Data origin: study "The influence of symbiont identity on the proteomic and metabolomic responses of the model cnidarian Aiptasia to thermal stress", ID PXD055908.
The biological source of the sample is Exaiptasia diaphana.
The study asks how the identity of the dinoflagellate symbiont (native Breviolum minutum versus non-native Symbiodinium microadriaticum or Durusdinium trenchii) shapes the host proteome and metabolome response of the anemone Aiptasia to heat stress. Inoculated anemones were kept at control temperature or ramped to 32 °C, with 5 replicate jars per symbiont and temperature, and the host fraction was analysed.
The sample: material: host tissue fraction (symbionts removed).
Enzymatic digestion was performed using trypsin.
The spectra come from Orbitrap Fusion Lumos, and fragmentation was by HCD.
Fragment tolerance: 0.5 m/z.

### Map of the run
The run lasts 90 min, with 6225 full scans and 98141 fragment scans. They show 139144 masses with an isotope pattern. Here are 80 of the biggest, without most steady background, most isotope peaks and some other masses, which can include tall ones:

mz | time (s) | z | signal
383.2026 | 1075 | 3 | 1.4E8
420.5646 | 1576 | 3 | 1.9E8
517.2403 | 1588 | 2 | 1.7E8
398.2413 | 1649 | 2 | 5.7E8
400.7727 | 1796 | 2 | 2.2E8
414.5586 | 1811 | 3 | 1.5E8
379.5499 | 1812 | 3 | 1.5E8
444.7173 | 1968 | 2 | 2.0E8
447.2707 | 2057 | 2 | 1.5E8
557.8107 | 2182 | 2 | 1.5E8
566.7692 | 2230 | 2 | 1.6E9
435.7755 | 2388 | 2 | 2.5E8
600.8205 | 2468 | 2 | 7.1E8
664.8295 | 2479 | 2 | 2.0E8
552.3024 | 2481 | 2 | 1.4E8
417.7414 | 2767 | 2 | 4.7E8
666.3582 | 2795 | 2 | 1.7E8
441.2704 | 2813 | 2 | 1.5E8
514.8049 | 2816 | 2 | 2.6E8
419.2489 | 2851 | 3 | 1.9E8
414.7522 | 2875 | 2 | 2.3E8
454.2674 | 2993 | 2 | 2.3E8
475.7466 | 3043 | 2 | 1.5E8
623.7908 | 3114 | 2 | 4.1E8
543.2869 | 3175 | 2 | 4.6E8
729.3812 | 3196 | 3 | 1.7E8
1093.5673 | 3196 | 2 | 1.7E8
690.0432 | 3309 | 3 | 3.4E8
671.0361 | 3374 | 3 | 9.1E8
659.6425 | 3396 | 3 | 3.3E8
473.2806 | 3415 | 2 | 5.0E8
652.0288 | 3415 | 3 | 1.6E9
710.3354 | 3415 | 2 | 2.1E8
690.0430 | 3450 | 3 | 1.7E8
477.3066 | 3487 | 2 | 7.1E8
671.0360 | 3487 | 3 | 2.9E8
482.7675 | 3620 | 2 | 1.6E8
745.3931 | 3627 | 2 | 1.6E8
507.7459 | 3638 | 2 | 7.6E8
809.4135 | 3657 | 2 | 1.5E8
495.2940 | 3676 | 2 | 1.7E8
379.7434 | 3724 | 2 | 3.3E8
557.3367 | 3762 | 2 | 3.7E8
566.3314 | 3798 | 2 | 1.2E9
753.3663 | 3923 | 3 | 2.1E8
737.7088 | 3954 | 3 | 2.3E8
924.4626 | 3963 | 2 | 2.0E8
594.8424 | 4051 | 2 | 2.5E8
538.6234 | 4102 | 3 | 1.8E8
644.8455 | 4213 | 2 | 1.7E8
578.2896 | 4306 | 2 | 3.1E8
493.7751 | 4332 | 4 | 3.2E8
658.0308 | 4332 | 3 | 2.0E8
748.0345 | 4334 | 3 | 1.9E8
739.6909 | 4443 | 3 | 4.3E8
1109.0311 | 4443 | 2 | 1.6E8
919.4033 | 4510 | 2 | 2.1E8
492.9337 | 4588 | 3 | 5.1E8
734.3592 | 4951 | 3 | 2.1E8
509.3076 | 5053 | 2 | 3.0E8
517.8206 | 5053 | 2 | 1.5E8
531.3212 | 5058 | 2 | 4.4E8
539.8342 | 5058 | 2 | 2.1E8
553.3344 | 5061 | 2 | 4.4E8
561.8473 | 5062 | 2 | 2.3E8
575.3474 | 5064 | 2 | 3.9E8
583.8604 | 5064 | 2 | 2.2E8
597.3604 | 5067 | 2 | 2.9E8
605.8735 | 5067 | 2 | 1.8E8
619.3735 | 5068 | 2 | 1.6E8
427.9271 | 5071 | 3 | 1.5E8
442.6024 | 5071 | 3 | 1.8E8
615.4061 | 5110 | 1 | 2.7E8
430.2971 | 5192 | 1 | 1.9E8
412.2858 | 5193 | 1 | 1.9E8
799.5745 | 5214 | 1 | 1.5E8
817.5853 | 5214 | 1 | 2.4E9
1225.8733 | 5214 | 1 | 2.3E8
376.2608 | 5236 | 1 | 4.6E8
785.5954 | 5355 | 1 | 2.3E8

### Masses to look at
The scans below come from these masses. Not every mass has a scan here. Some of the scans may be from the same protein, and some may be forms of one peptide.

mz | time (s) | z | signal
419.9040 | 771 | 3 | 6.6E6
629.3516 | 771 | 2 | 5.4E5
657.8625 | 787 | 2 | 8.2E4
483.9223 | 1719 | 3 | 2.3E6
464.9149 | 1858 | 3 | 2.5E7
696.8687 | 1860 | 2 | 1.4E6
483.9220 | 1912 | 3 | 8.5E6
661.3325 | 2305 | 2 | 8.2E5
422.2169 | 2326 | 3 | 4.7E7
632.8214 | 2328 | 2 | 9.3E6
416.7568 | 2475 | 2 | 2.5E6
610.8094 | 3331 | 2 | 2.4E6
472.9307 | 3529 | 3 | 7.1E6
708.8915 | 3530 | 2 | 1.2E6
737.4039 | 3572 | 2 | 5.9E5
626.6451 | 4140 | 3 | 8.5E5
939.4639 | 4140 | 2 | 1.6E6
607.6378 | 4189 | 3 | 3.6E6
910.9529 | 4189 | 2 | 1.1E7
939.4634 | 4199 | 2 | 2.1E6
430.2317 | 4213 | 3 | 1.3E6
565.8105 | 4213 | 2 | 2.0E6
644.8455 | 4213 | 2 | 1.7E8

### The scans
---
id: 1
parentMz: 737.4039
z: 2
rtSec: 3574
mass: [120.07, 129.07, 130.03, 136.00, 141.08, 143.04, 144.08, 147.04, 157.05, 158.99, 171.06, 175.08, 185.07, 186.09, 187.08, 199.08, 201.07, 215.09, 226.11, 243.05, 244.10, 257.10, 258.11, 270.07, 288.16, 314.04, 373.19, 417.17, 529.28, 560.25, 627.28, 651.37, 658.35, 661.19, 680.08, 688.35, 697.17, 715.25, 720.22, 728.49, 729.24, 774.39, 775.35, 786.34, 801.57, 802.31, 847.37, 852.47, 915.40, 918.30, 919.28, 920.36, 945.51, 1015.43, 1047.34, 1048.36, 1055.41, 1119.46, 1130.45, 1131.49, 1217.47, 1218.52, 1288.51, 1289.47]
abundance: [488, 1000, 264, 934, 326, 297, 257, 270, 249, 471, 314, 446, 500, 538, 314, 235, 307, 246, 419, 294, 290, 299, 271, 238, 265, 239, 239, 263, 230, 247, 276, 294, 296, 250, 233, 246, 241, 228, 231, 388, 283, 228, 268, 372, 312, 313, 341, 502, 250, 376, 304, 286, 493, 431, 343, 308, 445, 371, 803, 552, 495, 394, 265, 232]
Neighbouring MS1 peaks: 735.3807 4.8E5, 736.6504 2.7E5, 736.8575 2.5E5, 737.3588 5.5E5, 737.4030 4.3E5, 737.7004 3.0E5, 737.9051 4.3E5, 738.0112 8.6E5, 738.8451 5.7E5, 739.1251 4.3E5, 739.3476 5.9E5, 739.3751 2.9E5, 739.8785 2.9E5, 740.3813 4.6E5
Leading candidate: K(cam)ASPWGGFVNVVR
Match probability: 0.55
Also possible: (cam)-KASPWGGFVNVVR (confidence 0.15)
Source protein: Uncharacterized protein (A0A913YR76), if the peptide is right
Identified fragments (top candidate): 1130.45 y10, 1131.49 y10 13C, 1217.47 y11, 120.07 Imm-F, 158.99 Imm-W, 175.08 y1, 1218.52 y11 13C, 728.49 parent-H2O^2, 847.37 y8, 257.10 b2, 627.28 b5, 1288.51 y12, 157.05 y1-H2O, 373.19 y3, 1289.47 y12 13C

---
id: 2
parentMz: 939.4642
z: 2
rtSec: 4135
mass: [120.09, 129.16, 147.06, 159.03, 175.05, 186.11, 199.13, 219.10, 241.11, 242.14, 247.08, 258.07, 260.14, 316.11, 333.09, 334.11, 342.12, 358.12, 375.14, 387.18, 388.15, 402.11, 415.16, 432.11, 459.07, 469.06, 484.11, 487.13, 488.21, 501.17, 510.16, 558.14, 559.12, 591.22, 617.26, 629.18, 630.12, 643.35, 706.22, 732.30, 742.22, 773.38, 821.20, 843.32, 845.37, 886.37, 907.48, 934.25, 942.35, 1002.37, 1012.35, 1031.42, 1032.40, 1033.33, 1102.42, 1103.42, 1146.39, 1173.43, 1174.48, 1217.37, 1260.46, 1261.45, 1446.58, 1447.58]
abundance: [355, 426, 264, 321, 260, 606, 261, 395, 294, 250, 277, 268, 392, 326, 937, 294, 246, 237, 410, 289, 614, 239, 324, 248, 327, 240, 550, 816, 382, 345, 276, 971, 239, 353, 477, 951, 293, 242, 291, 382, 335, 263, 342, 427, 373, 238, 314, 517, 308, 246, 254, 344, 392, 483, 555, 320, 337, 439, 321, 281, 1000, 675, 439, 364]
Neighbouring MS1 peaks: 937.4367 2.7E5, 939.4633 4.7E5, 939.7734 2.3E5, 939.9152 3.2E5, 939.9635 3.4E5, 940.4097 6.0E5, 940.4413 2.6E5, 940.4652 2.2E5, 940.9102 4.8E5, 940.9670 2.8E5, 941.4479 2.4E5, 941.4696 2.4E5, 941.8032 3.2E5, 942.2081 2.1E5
Leading candidate: GQM(ox)VSVSAAE(cam)LDELDLK
Match probability: 0.90
Source protein: Uncharacterized protein (A0A913YR76)
Identified fragments: 1260.46 y11, 333.09 b3, 186.11 b2, 1102.42 y9, 1033.33 b10, 617.26 y5, 1173.43 y10, 1446.58 y13, 375.14 y3, 260.14 y2, 732.30 y6, 845.37 y7, 1447.58 y13 13C, 501.17 b5-H2O, 1031.42 y8, 1146.39 b11, 1174.48 y10 13C, 1103.42 y9 13C, 147.06 y1, 773.38 y14^2, 432.11 b4, 358.12 y3-NH3

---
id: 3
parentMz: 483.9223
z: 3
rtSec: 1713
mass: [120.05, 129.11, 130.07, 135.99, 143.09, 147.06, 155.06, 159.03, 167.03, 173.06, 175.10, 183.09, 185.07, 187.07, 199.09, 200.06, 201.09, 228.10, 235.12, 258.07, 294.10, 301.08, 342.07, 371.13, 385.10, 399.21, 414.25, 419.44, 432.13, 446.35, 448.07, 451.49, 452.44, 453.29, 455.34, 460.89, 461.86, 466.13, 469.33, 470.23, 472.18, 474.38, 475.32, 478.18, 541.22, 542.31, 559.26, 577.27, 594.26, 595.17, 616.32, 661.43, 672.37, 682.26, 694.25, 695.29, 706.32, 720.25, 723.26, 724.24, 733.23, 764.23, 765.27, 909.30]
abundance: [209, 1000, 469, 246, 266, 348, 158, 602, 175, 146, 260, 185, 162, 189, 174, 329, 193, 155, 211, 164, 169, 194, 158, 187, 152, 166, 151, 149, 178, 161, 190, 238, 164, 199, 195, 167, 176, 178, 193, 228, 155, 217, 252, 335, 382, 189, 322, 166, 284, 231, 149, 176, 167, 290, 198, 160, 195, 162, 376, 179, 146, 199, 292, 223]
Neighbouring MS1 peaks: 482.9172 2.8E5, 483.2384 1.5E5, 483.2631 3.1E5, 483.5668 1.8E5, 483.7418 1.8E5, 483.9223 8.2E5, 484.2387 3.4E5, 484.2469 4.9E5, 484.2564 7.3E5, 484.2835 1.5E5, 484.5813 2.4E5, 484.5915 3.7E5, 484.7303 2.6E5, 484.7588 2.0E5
Leading candidate: KAQAAAWED(cam)KFK
Match probability: 0.60
Also possible: KAQAAAWEDK(cam)FK (confidence 0.10)
Source protein: Uncharacterized protein (A0A913YR76), if the peptide is right
Identified fragments (top candidate): 129.11 y1-H2O, 159.03 Imm-W, 541.22 b6, 723.26 y5, 147.06 y1, 478.18 parent-H2O^3, 200.06 b2, 594.26 y4, 470.23 b5, 909.30 y6, 120.05 Imm-F, 706.32 y5-NH3, 455.34 y6^2, 371.13 a4, 183.09 b2-NH3, 724.24 y5 13C, 661.43 y11^2, 294.10 y2, 577.27 y4-NH3, 399.21 b4

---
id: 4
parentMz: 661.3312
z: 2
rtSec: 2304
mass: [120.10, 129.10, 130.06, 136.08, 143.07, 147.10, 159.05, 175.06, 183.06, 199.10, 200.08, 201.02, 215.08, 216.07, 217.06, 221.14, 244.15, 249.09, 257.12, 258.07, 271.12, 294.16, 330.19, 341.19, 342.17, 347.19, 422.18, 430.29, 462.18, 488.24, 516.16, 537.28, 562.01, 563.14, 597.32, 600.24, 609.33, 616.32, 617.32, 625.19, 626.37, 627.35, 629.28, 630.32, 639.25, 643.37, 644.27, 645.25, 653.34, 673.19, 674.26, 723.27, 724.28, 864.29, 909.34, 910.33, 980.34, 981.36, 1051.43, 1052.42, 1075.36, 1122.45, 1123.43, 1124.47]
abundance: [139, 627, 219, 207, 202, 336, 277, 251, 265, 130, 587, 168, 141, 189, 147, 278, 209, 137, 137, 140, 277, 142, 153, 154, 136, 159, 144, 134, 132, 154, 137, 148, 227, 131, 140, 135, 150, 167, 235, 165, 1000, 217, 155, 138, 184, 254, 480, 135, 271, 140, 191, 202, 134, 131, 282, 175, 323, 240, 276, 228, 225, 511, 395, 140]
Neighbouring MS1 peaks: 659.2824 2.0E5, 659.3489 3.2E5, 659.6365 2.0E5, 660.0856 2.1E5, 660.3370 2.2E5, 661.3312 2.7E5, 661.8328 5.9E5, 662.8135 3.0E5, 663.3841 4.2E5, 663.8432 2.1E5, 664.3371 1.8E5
Leading candidate: AQAAAWE(cam)DKFK
Match probability: 0.70
Source protein: Uncharacterized protein (A0A913YR76), if the peptide is right
Identified fragments: 129.10 y1-H2O, 200.08 b2, 1122.45 y9, 1123.43 y9 13C, 147.10 y1, 980.34 y7, 909.34 y6, 271.12 b3, 159.05 Imm-W, 1051.43 y8, 183.06 b2-NH3, 981.36 y7 13C, 1052.42 y8 13C, 723.27 y5, 910.33 y6 13C, 537.28 y4, 422.18 y3, 294.16 y2, 120.10 Imm-F

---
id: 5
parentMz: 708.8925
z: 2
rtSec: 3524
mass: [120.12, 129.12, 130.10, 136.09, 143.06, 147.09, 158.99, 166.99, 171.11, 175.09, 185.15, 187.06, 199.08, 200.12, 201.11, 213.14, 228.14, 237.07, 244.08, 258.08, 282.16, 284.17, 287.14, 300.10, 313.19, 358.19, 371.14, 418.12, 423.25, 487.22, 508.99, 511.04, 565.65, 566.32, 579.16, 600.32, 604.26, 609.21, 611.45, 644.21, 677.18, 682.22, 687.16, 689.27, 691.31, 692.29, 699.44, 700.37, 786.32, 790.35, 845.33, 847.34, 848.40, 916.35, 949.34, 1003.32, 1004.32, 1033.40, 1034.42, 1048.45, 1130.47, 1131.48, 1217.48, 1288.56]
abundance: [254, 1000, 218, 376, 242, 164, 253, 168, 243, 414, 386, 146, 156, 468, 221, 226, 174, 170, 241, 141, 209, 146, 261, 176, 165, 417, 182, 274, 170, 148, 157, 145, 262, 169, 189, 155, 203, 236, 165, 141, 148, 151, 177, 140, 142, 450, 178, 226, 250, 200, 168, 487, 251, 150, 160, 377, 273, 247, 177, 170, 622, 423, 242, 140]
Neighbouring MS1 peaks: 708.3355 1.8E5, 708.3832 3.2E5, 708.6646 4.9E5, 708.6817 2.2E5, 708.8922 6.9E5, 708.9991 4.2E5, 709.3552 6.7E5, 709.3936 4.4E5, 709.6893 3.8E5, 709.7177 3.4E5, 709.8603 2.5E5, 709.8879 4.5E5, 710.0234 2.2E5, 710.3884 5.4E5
Leading candidate: KASPWGGFVNVVR
Match probability: 0.99
Source protein: Uncharacterized protein (A0A913YR76)
Identified fragments: 1130.47 y10, 847.34 y8, 200.12 b2, 1131.48 y10 13C, 175.09 y1, 565.65 y10^2, 287.14 b3, 158.99 Imm-W, 848.40 y8 13C, 1033.40 y9, 1217.48 y11, 609.21 b6-H2O or y11^2, 790.35 y7, 1034.42 y9 13C, 487.22 y4, 1288.56 y12

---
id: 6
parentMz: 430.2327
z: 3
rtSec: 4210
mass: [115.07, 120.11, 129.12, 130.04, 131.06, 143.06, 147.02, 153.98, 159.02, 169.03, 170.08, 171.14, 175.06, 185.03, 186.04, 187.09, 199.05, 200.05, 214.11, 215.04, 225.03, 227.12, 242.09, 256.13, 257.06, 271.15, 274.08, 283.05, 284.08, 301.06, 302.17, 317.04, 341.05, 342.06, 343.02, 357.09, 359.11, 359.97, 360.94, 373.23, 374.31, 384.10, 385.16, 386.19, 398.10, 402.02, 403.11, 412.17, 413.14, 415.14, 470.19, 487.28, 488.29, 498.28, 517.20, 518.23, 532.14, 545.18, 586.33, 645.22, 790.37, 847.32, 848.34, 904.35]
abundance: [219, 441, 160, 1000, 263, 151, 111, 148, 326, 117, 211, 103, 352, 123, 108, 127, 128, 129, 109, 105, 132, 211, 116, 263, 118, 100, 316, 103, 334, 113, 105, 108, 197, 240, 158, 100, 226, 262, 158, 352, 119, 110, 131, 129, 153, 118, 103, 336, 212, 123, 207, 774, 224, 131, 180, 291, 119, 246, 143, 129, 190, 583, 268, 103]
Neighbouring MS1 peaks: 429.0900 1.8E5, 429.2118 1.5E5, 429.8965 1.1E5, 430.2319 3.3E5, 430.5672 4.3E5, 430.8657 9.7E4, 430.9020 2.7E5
Against scan 5, this peptide measures about 128.09 Da lighter. Recurring here: that scan's y1, y4, y7 and y8.
Leading candidate: ASPWGGFVNVVR
Match probability: 0.99
Source protein: Uncharacterized protein (A0A913YR76)
Identified fragments: 487.28 y4, 847.32 y8, 120.11 Imm-F, 175.06 y1, 373.23 y3, 274.08 y2, 848.34 y8 13C, 256.13 b3, 488.29 y4 13C, 470.19 y4-NH3, 790.37 y7, 517.20 y9^2, 586.33 y5, 187.09 y3^2, 374.31 y3 13C

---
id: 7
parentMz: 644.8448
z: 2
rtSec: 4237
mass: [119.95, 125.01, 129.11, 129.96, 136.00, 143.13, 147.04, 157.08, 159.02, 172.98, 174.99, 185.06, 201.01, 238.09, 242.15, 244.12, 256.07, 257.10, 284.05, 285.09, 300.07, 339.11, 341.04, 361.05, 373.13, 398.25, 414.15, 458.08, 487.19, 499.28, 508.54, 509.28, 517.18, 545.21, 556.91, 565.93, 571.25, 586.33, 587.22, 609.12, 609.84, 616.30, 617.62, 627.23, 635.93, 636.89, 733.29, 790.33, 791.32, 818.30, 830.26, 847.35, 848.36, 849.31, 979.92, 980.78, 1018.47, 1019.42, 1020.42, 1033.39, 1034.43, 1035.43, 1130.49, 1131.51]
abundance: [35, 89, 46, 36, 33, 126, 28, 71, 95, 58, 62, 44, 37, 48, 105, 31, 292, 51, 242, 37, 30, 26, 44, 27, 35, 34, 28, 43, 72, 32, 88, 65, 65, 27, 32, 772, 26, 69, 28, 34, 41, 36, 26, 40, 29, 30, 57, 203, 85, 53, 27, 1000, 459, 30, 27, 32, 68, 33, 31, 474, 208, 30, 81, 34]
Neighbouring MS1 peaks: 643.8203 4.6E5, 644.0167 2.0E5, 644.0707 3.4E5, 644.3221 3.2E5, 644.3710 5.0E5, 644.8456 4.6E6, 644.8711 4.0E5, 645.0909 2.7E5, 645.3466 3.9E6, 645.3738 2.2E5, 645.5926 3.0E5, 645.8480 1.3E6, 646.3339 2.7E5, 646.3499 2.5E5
Same neutral mass as scan 6, in a different charge state and at about the same time. The peaks in common include scan 6's y1, y3, y4, y5, y7, y8 and y9^2.
Leading candidate: ASPWGGFVNVVR
Match probability: 0.99
Source protein: Uncharacterized protein (A0A913YR76)
Identified fragments: 847.35 y8, 565.93 y10^2, 1033.39 y9, 848.36 y8 13C, 256.07 b3 or y2-H2O, 1034.43 y9 13C, 790.33 y7, 791.32 y7 13C, 1130.49 y10, 487.19 y4, 157.08 y1-H2O, 586.33 y5, 517.18 y9^2, 174.99 y1, 733.29 y6, 238.09 b3-H2O, 119.95 Imm-F, 373.13 y3, 1131.51 y10 13C, 414.15 a4, 587.22 y5 13C, 830.26 y8-NH3

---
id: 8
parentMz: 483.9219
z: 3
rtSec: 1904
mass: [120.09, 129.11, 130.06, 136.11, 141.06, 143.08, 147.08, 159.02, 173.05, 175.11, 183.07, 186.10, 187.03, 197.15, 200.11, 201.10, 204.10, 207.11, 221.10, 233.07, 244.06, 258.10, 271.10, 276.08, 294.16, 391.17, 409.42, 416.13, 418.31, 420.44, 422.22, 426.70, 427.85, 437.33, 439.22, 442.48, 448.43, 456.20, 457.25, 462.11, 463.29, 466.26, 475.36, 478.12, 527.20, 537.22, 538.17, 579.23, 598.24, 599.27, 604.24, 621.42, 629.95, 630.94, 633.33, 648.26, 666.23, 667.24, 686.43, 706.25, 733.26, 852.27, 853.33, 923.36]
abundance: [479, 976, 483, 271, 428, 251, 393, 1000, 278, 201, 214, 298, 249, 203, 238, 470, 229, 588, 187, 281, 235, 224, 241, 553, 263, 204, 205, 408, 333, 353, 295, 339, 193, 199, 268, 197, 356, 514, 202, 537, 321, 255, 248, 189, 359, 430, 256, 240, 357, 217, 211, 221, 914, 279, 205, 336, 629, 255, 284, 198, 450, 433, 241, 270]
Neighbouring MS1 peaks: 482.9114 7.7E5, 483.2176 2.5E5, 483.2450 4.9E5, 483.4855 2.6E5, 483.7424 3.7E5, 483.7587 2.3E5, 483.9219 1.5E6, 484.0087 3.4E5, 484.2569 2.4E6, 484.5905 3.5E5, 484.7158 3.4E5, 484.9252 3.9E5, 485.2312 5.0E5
Leading candidate: unknown

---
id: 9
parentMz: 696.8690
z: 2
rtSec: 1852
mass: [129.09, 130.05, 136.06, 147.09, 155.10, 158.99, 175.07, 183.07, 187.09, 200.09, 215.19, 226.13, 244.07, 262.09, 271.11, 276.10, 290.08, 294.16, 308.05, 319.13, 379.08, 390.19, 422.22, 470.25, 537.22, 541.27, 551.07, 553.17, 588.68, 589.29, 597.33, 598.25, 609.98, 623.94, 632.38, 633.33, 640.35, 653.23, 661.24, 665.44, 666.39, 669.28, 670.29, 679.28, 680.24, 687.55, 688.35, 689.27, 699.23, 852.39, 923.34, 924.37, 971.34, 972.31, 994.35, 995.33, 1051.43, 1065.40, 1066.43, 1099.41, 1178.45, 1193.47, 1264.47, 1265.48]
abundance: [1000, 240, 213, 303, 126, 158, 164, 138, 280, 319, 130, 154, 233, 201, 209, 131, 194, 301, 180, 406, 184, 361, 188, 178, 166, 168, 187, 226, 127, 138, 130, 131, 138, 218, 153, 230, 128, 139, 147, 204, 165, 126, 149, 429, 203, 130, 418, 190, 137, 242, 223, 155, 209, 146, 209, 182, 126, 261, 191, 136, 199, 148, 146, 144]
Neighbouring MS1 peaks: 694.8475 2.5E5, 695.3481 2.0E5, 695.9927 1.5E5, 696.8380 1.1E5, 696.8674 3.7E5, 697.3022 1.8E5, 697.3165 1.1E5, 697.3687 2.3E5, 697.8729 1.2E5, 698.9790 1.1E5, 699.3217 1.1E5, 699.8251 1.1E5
Leading candidate: KAQAAAWEDKFK
Match probability: 0.99
Source protein: Uncharacterized protein (A0A913YR76)
Identified fragments: 129.09 y1-H2O, 200.09 b2, 147.09 y1, 294.16 y2, 1065.40 y9, 852.39 y6, 923.34 y7, 623.94 b11^2 or y11-H2O^2, 971.34 b9, 994.35 y8, 1066.43 y9 13C, 422.22 y3, 470.25 b5, 541.27 b6, 537.22 y4, 158.99 Imm-W, 924.37 y7 13C, 1193.47 y10, 972.31 b9 13C, 1264.47 y11, 1265.48 y11 13C, 183.07 b2-NH3, 1099.41 b10, 276.10 y2-H2O, 597.33 y10^2

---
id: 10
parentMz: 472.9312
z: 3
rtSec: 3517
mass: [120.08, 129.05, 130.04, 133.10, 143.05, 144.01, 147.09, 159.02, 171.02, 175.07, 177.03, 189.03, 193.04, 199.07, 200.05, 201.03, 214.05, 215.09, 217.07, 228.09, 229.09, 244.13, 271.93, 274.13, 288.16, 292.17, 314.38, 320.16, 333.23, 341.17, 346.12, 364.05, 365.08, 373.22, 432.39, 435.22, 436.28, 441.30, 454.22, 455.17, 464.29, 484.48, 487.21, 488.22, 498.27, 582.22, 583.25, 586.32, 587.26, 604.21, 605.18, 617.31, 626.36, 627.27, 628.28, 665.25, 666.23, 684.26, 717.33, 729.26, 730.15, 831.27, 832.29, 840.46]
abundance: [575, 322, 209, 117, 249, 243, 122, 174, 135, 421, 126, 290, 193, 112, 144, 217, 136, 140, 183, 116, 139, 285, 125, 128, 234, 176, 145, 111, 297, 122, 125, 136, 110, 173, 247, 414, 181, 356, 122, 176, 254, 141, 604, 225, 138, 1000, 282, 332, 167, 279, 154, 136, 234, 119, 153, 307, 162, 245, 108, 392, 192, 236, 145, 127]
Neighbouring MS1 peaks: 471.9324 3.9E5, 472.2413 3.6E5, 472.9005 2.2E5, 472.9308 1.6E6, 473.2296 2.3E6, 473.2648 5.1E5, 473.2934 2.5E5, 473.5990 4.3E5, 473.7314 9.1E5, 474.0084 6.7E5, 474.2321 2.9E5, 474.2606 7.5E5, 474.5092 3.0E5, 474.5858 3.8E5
The same neutral mass as scan 5, at another charge and at about the same time. The peaks in common include scan 5's b2, y1 and y4.
Leading candidate: KASPWGGFVNVVR
Match probability: 0.99
Source protein: Uncharacterized protein (A0A913YR76)
Identified fragments: 487.21 y4, 120.08 Imm-F, 175.07 y1, 586.32 y5, 684.26 b7, 831.27 b8, 488.22 y4 13C, 159.02 Imm-W, 373.22 y3, 587.26 y5 13C, 314.38 b6^2, 832.29 b8 13C, 200.05 b2, 274.13 y2

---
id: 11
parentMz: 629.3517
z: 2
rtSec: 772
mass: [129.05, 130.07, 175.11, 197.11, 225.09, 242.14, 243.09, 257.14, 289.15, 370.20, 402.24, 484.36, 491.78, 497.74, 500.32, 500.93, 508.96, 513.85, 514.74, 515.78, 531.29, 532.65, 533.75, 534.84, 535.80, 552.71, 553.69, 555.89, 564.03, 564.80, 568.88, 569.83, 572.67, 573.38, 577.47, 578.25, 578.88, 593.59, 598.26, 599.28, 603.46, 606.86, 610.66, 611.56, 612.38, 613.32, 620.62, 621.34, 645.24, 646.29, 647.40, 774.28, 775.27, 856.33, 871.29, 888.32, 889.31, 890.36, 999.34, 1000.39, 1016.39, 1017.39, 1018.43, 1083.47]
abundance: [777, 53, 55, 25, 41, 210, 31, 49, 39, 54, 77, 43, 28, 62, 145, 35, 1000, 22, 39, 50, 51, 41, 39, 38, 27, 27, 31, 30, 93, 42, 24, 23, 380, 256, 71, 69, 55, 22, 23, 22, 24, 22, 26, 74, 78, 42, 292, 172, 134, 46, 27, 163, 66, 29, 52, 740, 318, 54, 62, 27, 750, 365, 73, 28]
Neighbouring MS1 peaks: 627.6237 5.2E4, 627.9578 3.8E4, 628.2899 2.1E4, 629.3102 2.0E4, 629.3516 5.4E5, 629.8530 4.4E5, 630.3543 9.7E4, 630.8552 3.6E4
Leading candidate: LKKNENELNR
Match probability: 0.99
Source protein: Uncharacterized protein (A0A913YR76)
Identified fragments: 508.96 y8^2, 1016.39 y8, 888.32 y7, 572.67 y9^2, 1017.39 y8 13C, 889.31 y7 13C, 242.14 b2, 774.28 y6, 645.24 y5, 402.24 y3, 775.27 y6 13C, 999.34 y8-NH3, 175.11 y1, 370.20 b3, 871.29 y7-NH3, 531.29 y4, 646.29 y5 13C, 484.36 b4, 613.32 b5, 225.09 b2-NH3, 289.15 y2, 856.33 b7, 1083.47 b9, 1000.39 y8-NH3 13C

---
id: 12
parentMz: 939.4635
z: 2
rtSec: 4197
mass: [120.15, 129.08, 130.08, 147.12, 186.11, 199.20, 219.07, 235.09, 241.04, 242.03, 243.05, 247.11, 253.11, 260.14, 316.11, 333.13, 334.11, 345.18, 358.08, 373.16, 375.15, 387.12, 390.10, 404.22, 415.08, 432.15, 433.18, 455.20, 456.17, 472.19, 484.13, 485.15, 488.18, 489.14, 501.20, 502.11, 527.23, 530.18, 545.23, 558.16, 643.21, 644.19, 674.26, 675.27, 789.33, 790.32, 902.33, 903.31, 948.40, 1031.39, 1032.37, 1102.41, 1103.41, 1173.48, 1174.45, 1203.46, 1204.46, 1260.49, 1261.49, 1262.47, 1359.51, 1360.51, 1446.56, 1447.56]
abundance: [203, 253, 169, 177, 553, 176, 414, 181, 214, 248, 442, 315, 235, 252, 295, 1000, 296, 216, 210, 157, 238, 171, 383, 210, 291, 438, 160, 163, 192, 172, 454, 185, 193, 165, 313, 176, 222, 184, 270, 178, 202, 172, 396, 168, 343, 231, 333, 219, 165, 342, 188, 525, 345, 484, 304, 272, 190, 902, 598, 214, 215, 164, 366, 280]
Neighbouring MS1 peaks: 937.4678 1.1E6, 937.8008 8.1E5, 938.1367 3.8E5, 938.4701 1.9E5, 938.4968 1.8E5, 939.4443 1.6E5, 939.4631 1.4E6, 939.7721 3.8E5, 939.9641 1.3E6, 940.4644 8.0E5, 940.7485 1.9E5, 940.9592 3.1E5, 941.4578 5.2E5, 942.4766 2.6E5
Same precursor as scan 2. A modification may sit on another residue here, which would move the fragments between the two sites. Shared peaks include scan 2's y1, y2, y3, y8, y9, y10, y11 and y13.
Leading candidate: GQM(ox)VSVSAAELDE(cam)LDLK
Match probability: 0.65
Source protein: Uncharacterized protein (A0A913YR76), if the peptide is right
Identified fragments: 333.13 b3, 1260.49 y11, 1261.49 y11 13C, 186.11 b2, 1102.41 y9, 1173.48 y10, 243.05 y2-NH3, 432.15 b4, 674.26 y5, 1446.56 y13, 1103.41 y9 13C, 789.33 y6, 1031.39 y8, 902.33 y7, 501.20 b5-H2O, 1174.45 y10 13C, 316.11 b3-NH3, 415.08 b4-NH3, 1447.56 y13 13C, 129.08 y1-H2O, 260.14 y2, 242.03 y2-H2O, 375.15 y3, 903.31 y7 13C, 1359.51 y12, 358.08 y3-NH3, 488.18 y4, 1204.46 b12, 1032.37 y8 13C, 147.12 y1, 675.27 y5 13C, 1360.51 y12 13C, 433.18 b4 13C

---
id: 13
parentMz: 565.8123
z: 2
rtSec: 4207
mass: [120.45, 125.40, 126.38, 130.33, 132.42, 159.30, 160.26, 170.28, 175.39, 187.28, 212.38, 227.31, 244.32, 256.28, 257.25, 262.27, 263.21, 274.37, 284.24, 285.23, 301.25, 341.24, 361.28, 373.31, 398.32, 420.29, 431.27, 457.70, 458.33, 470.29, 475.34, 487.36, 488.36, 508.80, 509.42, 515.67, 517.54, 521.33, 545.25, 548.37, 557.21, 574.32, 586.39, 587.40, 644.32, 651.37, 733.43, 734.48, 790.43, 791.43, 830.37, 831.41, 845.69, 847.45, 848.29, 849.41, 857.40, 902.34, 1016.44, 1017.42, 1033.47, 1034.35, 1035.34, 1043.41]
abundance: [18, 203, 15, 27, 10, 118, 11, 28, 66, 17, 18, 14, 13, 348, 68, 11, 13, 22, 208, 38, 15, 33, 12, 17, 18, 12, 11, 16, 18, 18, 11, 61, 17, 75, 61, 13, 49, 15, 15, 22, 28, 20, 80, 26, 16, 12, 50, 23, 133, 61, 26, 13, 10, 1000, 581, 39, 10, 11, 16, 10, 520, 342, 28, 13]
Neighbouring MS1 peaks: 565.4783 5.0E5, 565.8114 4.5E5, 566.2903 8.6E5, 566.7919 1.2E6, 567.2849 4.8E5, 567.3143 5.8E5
Compared with scan 7, the neutral mass is about 158.06 Da lighter. The two peak together, so the shorter may have broken off the longer in the ion source. Recurring here: scan 7's y4, y5, y6, y7, y8, y9 and y9^2.
Leading candidate: PWGGFVNVVR
Match probability: 0.99
Source protein: Uncharacterized protein (A0A913YR76)
Identified fragments: 847.45 y8, 848.29 y8 13C, 1033.47 y9, 256.28 a2 or y2-H2O, 1034.35 y9 13C, 284.24 b2, 790.43 y7, 159.30 Imm-W, 586.39 y5, 791.43 y7 13C, 487.36 y4, 733.43 y6, 517.54 y9^2, 341.24 b3, 587.40 y5 13C, 830.37 y8-NH3, 734.48 y6 13C, 274.37 y2, 488.36 y4 13C, 831.41 y8-NH3 13C

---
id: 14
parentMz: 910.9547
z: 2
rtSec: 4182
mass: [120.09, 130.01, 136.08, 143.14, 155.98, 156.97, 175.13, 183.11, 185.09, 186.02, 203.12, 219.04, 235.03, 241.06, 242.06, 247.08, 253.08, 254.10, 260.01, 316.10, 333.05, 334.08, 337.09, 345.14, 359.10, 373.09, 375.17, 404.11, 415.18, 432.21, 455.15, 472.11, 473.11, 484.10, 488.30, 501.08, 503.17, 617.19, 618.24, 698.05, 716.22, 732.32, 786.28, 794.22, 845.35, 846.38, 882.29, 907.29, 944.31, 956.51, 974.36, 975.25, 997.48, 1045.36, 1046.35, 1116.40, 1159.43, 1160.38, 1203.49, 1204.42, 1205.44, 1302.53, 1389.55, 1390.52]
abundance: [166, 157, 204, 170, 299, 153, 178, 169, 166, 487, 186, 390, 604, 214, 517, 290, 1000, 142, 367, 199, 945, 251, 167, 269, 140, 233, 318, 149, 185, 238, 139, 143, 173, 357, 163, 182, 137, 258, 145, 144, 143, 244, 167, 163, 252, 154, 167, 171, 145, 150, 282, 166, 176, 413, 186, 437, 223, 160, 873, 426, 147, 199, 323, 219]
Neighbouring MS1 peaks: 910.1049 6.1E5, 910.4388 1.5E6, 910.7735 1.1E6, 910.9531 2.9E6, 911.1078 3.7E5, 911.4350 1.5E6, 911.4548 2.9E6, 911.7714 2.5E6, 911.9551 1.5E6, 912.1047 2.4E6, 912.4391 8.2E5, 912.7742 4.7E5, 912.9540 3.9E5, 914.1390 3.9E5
Relative to scan 2, this peptide measures about 57.02 Da lighter. Recurring here: scan 2's b2, b3, b4, y2, y3, y5, y6 and y7. Moved by the same mass: scan 2's y8 to 974.36, y9 to 1045.36, y10 to 1116.40, y11 to 1203.49, y13 to 1389.55.
Leading candidate: GQM(ox)VSVSAAELDELDLK
Match probability: 0.99
Source protein: Uncharacterized protein (A0A913YR76)
Identified fragments: 333.05 b3, 1203.49 y11, 242.06 y2-H2O, 186.02 b2, 1116.40 y10, 1045.36 y9, 260.01 y2, 1389.55 y13, 375.17 y3, 974.36 y8, 617.19 y5, 845.35 y7, 732.32 y6, 432.21 b4, 1390.52 y13 13C, 1302.53 y12, 316.10 b3-NH3, 1046.35 y9 13C, 501.08 b5-H2O, 882.29 y16^2, 975.25 y8 13C, 488.30 y4, 130.01 y1-NH3, 846.38 y7 13C, 404.11 a4

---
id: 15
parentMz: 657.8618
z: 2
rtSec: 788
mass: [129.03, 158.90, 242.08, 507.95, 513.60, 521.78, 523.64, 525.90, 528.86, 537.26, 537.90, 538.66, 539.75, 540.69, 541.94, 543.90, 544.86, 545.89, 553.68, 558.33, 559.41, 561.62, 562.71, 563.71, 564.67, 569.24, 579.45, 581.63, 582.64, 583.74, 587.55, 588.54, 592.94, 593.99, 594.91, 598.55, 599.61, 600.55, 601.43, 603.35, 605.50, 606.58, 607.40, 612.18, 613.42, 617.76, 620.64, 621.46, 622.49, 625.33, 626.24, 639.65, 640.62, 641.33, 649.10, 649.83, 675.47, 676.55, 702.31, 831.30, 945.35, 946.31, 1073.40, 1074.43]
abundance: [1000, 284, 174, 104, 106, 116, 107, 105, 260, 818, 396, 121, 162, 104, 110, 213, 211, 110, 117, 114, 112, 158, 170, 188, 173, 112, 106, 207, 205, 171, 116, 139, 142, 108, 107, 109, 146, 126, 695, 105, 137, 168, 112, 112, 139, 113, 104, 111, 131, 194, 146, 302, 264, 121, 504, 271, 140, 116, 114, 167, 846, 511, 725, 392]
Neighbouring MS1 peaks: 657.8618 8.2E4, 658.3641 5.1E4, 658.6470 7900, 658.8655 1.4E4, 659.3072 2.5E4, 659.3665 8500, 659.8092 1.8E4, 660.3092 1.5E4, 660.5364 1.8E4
Relative to scan 11, this peptide measures about 57.02 Da heavier. Shared peaks include scan 11's b2 and b5. Shifted by that mass, divided by the ion's charge: that scan's y5 to 702.31, y6 to 831.30, y7 to 945.35, y8 to 1073.40, y8^2 to 537.26.
Leading candidate: LKKNENE(cam)LNR
Match probability: 0.70
Source protein: Uncharacterized protein (A0A913YR76), if the peptide is right
Identified fragments: 945.35 y7, 537.26 y8^2, 1073.40 y8, 601.43 y9^2, 946.31 y7 13C, 649.10 parent-H2O^2, 1074.43 y8 13C, 242.08 b2, 831.30 y6, 613.42 b5, 702.31 y5

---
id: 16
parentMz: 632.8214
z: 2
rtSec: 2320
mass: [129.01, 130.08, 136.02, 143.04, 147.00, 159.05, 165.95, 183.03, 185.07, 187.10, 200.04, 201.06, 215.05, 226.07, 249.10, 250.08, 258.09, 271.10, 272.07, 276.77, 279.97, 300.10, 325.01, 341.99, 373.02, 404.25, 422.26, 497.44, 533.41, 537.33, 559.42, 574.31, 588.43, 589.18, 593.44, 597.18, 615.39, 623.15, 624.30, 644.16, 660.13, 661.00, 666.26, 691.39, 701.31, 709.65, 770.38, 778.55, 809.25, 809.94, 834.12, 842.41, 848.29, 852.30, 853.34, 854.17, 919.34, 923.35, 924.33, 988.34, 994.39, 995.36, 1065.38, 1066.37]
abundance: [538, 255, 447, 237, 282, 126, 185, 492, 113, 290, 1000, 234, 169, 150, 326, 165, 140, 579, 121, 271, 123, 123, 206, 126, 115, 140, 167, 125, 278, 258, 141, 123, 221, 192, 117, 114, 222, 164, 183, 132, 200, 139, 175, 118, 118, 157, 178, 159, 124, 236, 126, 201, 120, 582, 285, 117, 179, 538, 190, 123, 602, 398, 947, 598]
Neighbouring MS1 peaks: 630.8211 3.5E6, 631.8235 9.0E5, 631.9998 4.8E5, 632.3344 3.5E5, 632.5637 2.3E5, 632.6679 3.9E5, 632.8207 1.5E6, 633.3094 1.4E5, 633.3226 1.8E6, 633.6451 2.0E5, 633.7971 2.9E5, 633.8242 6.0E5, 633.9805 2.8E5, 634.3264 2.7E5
Against scan 9, the neutral mass is about 128.10 Da lighter. Shared peaks include scan 9's y1, y3, y4, y6, y7, y8, y9 and y10^2. Moved by the same mass: scan 9's b5 to 341.99 (b4 here).
Leading candidate: AQAAAWEDKFK
Match probability: 0.99
Source protein: Uncharacterized protein (A0A913YR76)
Identified fragments: 200.04 b2, 1065.38 y9, 994.39 y8, 1066.37 y9 13C, 852.30 y6, 271.10 b3, 129.01 y1-H2O, 923.35 y7, 183.03 b2-NH3, 995.36 y8 13C, 853.34 y6 13C, 147.00 y1, 533.41 y9^2, 537.33 y4, 325.01 b4-NH3, 924.33 y7 13C, 666.26 y5, 422.26 y3, 404.25 y3-H2O, 341.99 b4, 159.05 Imm-W, 597.18 y10^2

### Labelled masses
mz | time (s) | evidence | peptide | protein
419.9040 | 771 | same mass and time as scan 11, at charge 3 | LKKNENELNR | Uncharacterized protein (A0A913YR76)
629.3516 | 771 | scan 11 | LKKNENELNR | Uncharacterized protein (A0A913YR76)
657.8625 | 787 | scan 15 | LKKNENE(cam)LNR (uncertain) | Uncharacterized protein (A0A913YR76), if the peptide is right
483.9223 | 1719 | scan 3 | KAQAAAWED(cam)KFK (uncertain) | Uncharacterized protein (A0A913YR76), if the peptide is right
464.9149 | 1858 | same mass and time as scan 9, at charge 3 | KAQAAAWEDKFK | Uncharacterized protein (A0A913YR76)
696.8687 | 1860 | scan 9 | KAQAAAWEDKFK | Uncharacterized protein (A0A913YR76)
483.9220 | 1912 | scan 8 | unlabelled | -
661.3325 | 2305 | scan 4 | AQAAAWE(cam)DKFK (uncertain) | Uncharacterized protein (A0A913YR76), if the peptide is right
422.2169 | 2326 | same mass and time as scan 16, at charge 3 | AQAAAWEDKFK | Uncharacterized protein (A0A913YR76)
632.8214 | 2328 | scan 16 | AQAAAWEDKFK | Uncharacterized protein (A0A913YR76)
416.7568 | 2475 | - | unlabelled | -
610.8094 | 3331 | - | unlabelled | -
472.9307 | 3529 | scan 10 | KASPWGGFVNVVR | Uncharacterized protein (A0A913YR76)
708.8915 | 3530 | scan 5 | KASPWGGFVNVVR | Uncharacterized protein (A0A913YR76)
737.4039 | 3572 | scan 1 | K(cam)ASPWGGFVNVVR (uncertain) | Uncharacterized protein (A0A913YR76), if the peptide is right
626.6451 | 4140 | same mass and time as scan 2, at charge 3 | GQM(ox)VSVSAAE(cam)LDELDLK | Uncharacterized protein (A0A913YR76)
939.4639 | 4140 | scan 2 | GQM(ox)VSVSAAE(cam)LDELDLK | Uncharacterized protein (A0A913YR76)
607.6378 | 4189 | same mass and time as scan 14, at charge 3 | GQM(ox)VSVSAAELDELDLK | Uncharacterized protein (A0A913YR76)
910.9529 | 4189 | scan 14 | GQM(ox)VSVSAAELDELDLK | Uncharacterized protein (A0A913YR76)
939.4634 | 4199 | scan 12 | GQM(ox)VSVSAAELDE(cam)LDLK (uncertain) | Uncharacterized protein (A0A913YR76), if the peptide is right
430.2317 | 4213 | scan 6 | ASPWGGFVNVVR | Uncharacterized protein (A0A913YR76)
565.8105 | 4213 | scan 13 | PWGGFVNVVR | Uncharacterized protein (A0A913YR76)
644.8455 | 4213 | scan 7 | ASPWGGFVNVVR | Uncharacterized protein (A0A913YR76)

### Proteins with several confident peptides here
- Scans 2, 5, 6, 7, 9, 10, 11, 13, 14 and 16: 7 peptides of Uncharacterized protein (A0A913YR76). These scans cover residues 228-244, 273-282 and 316-340 of its 447 residues. Scans 1, 3, 4, 12 and 15 may belong here too.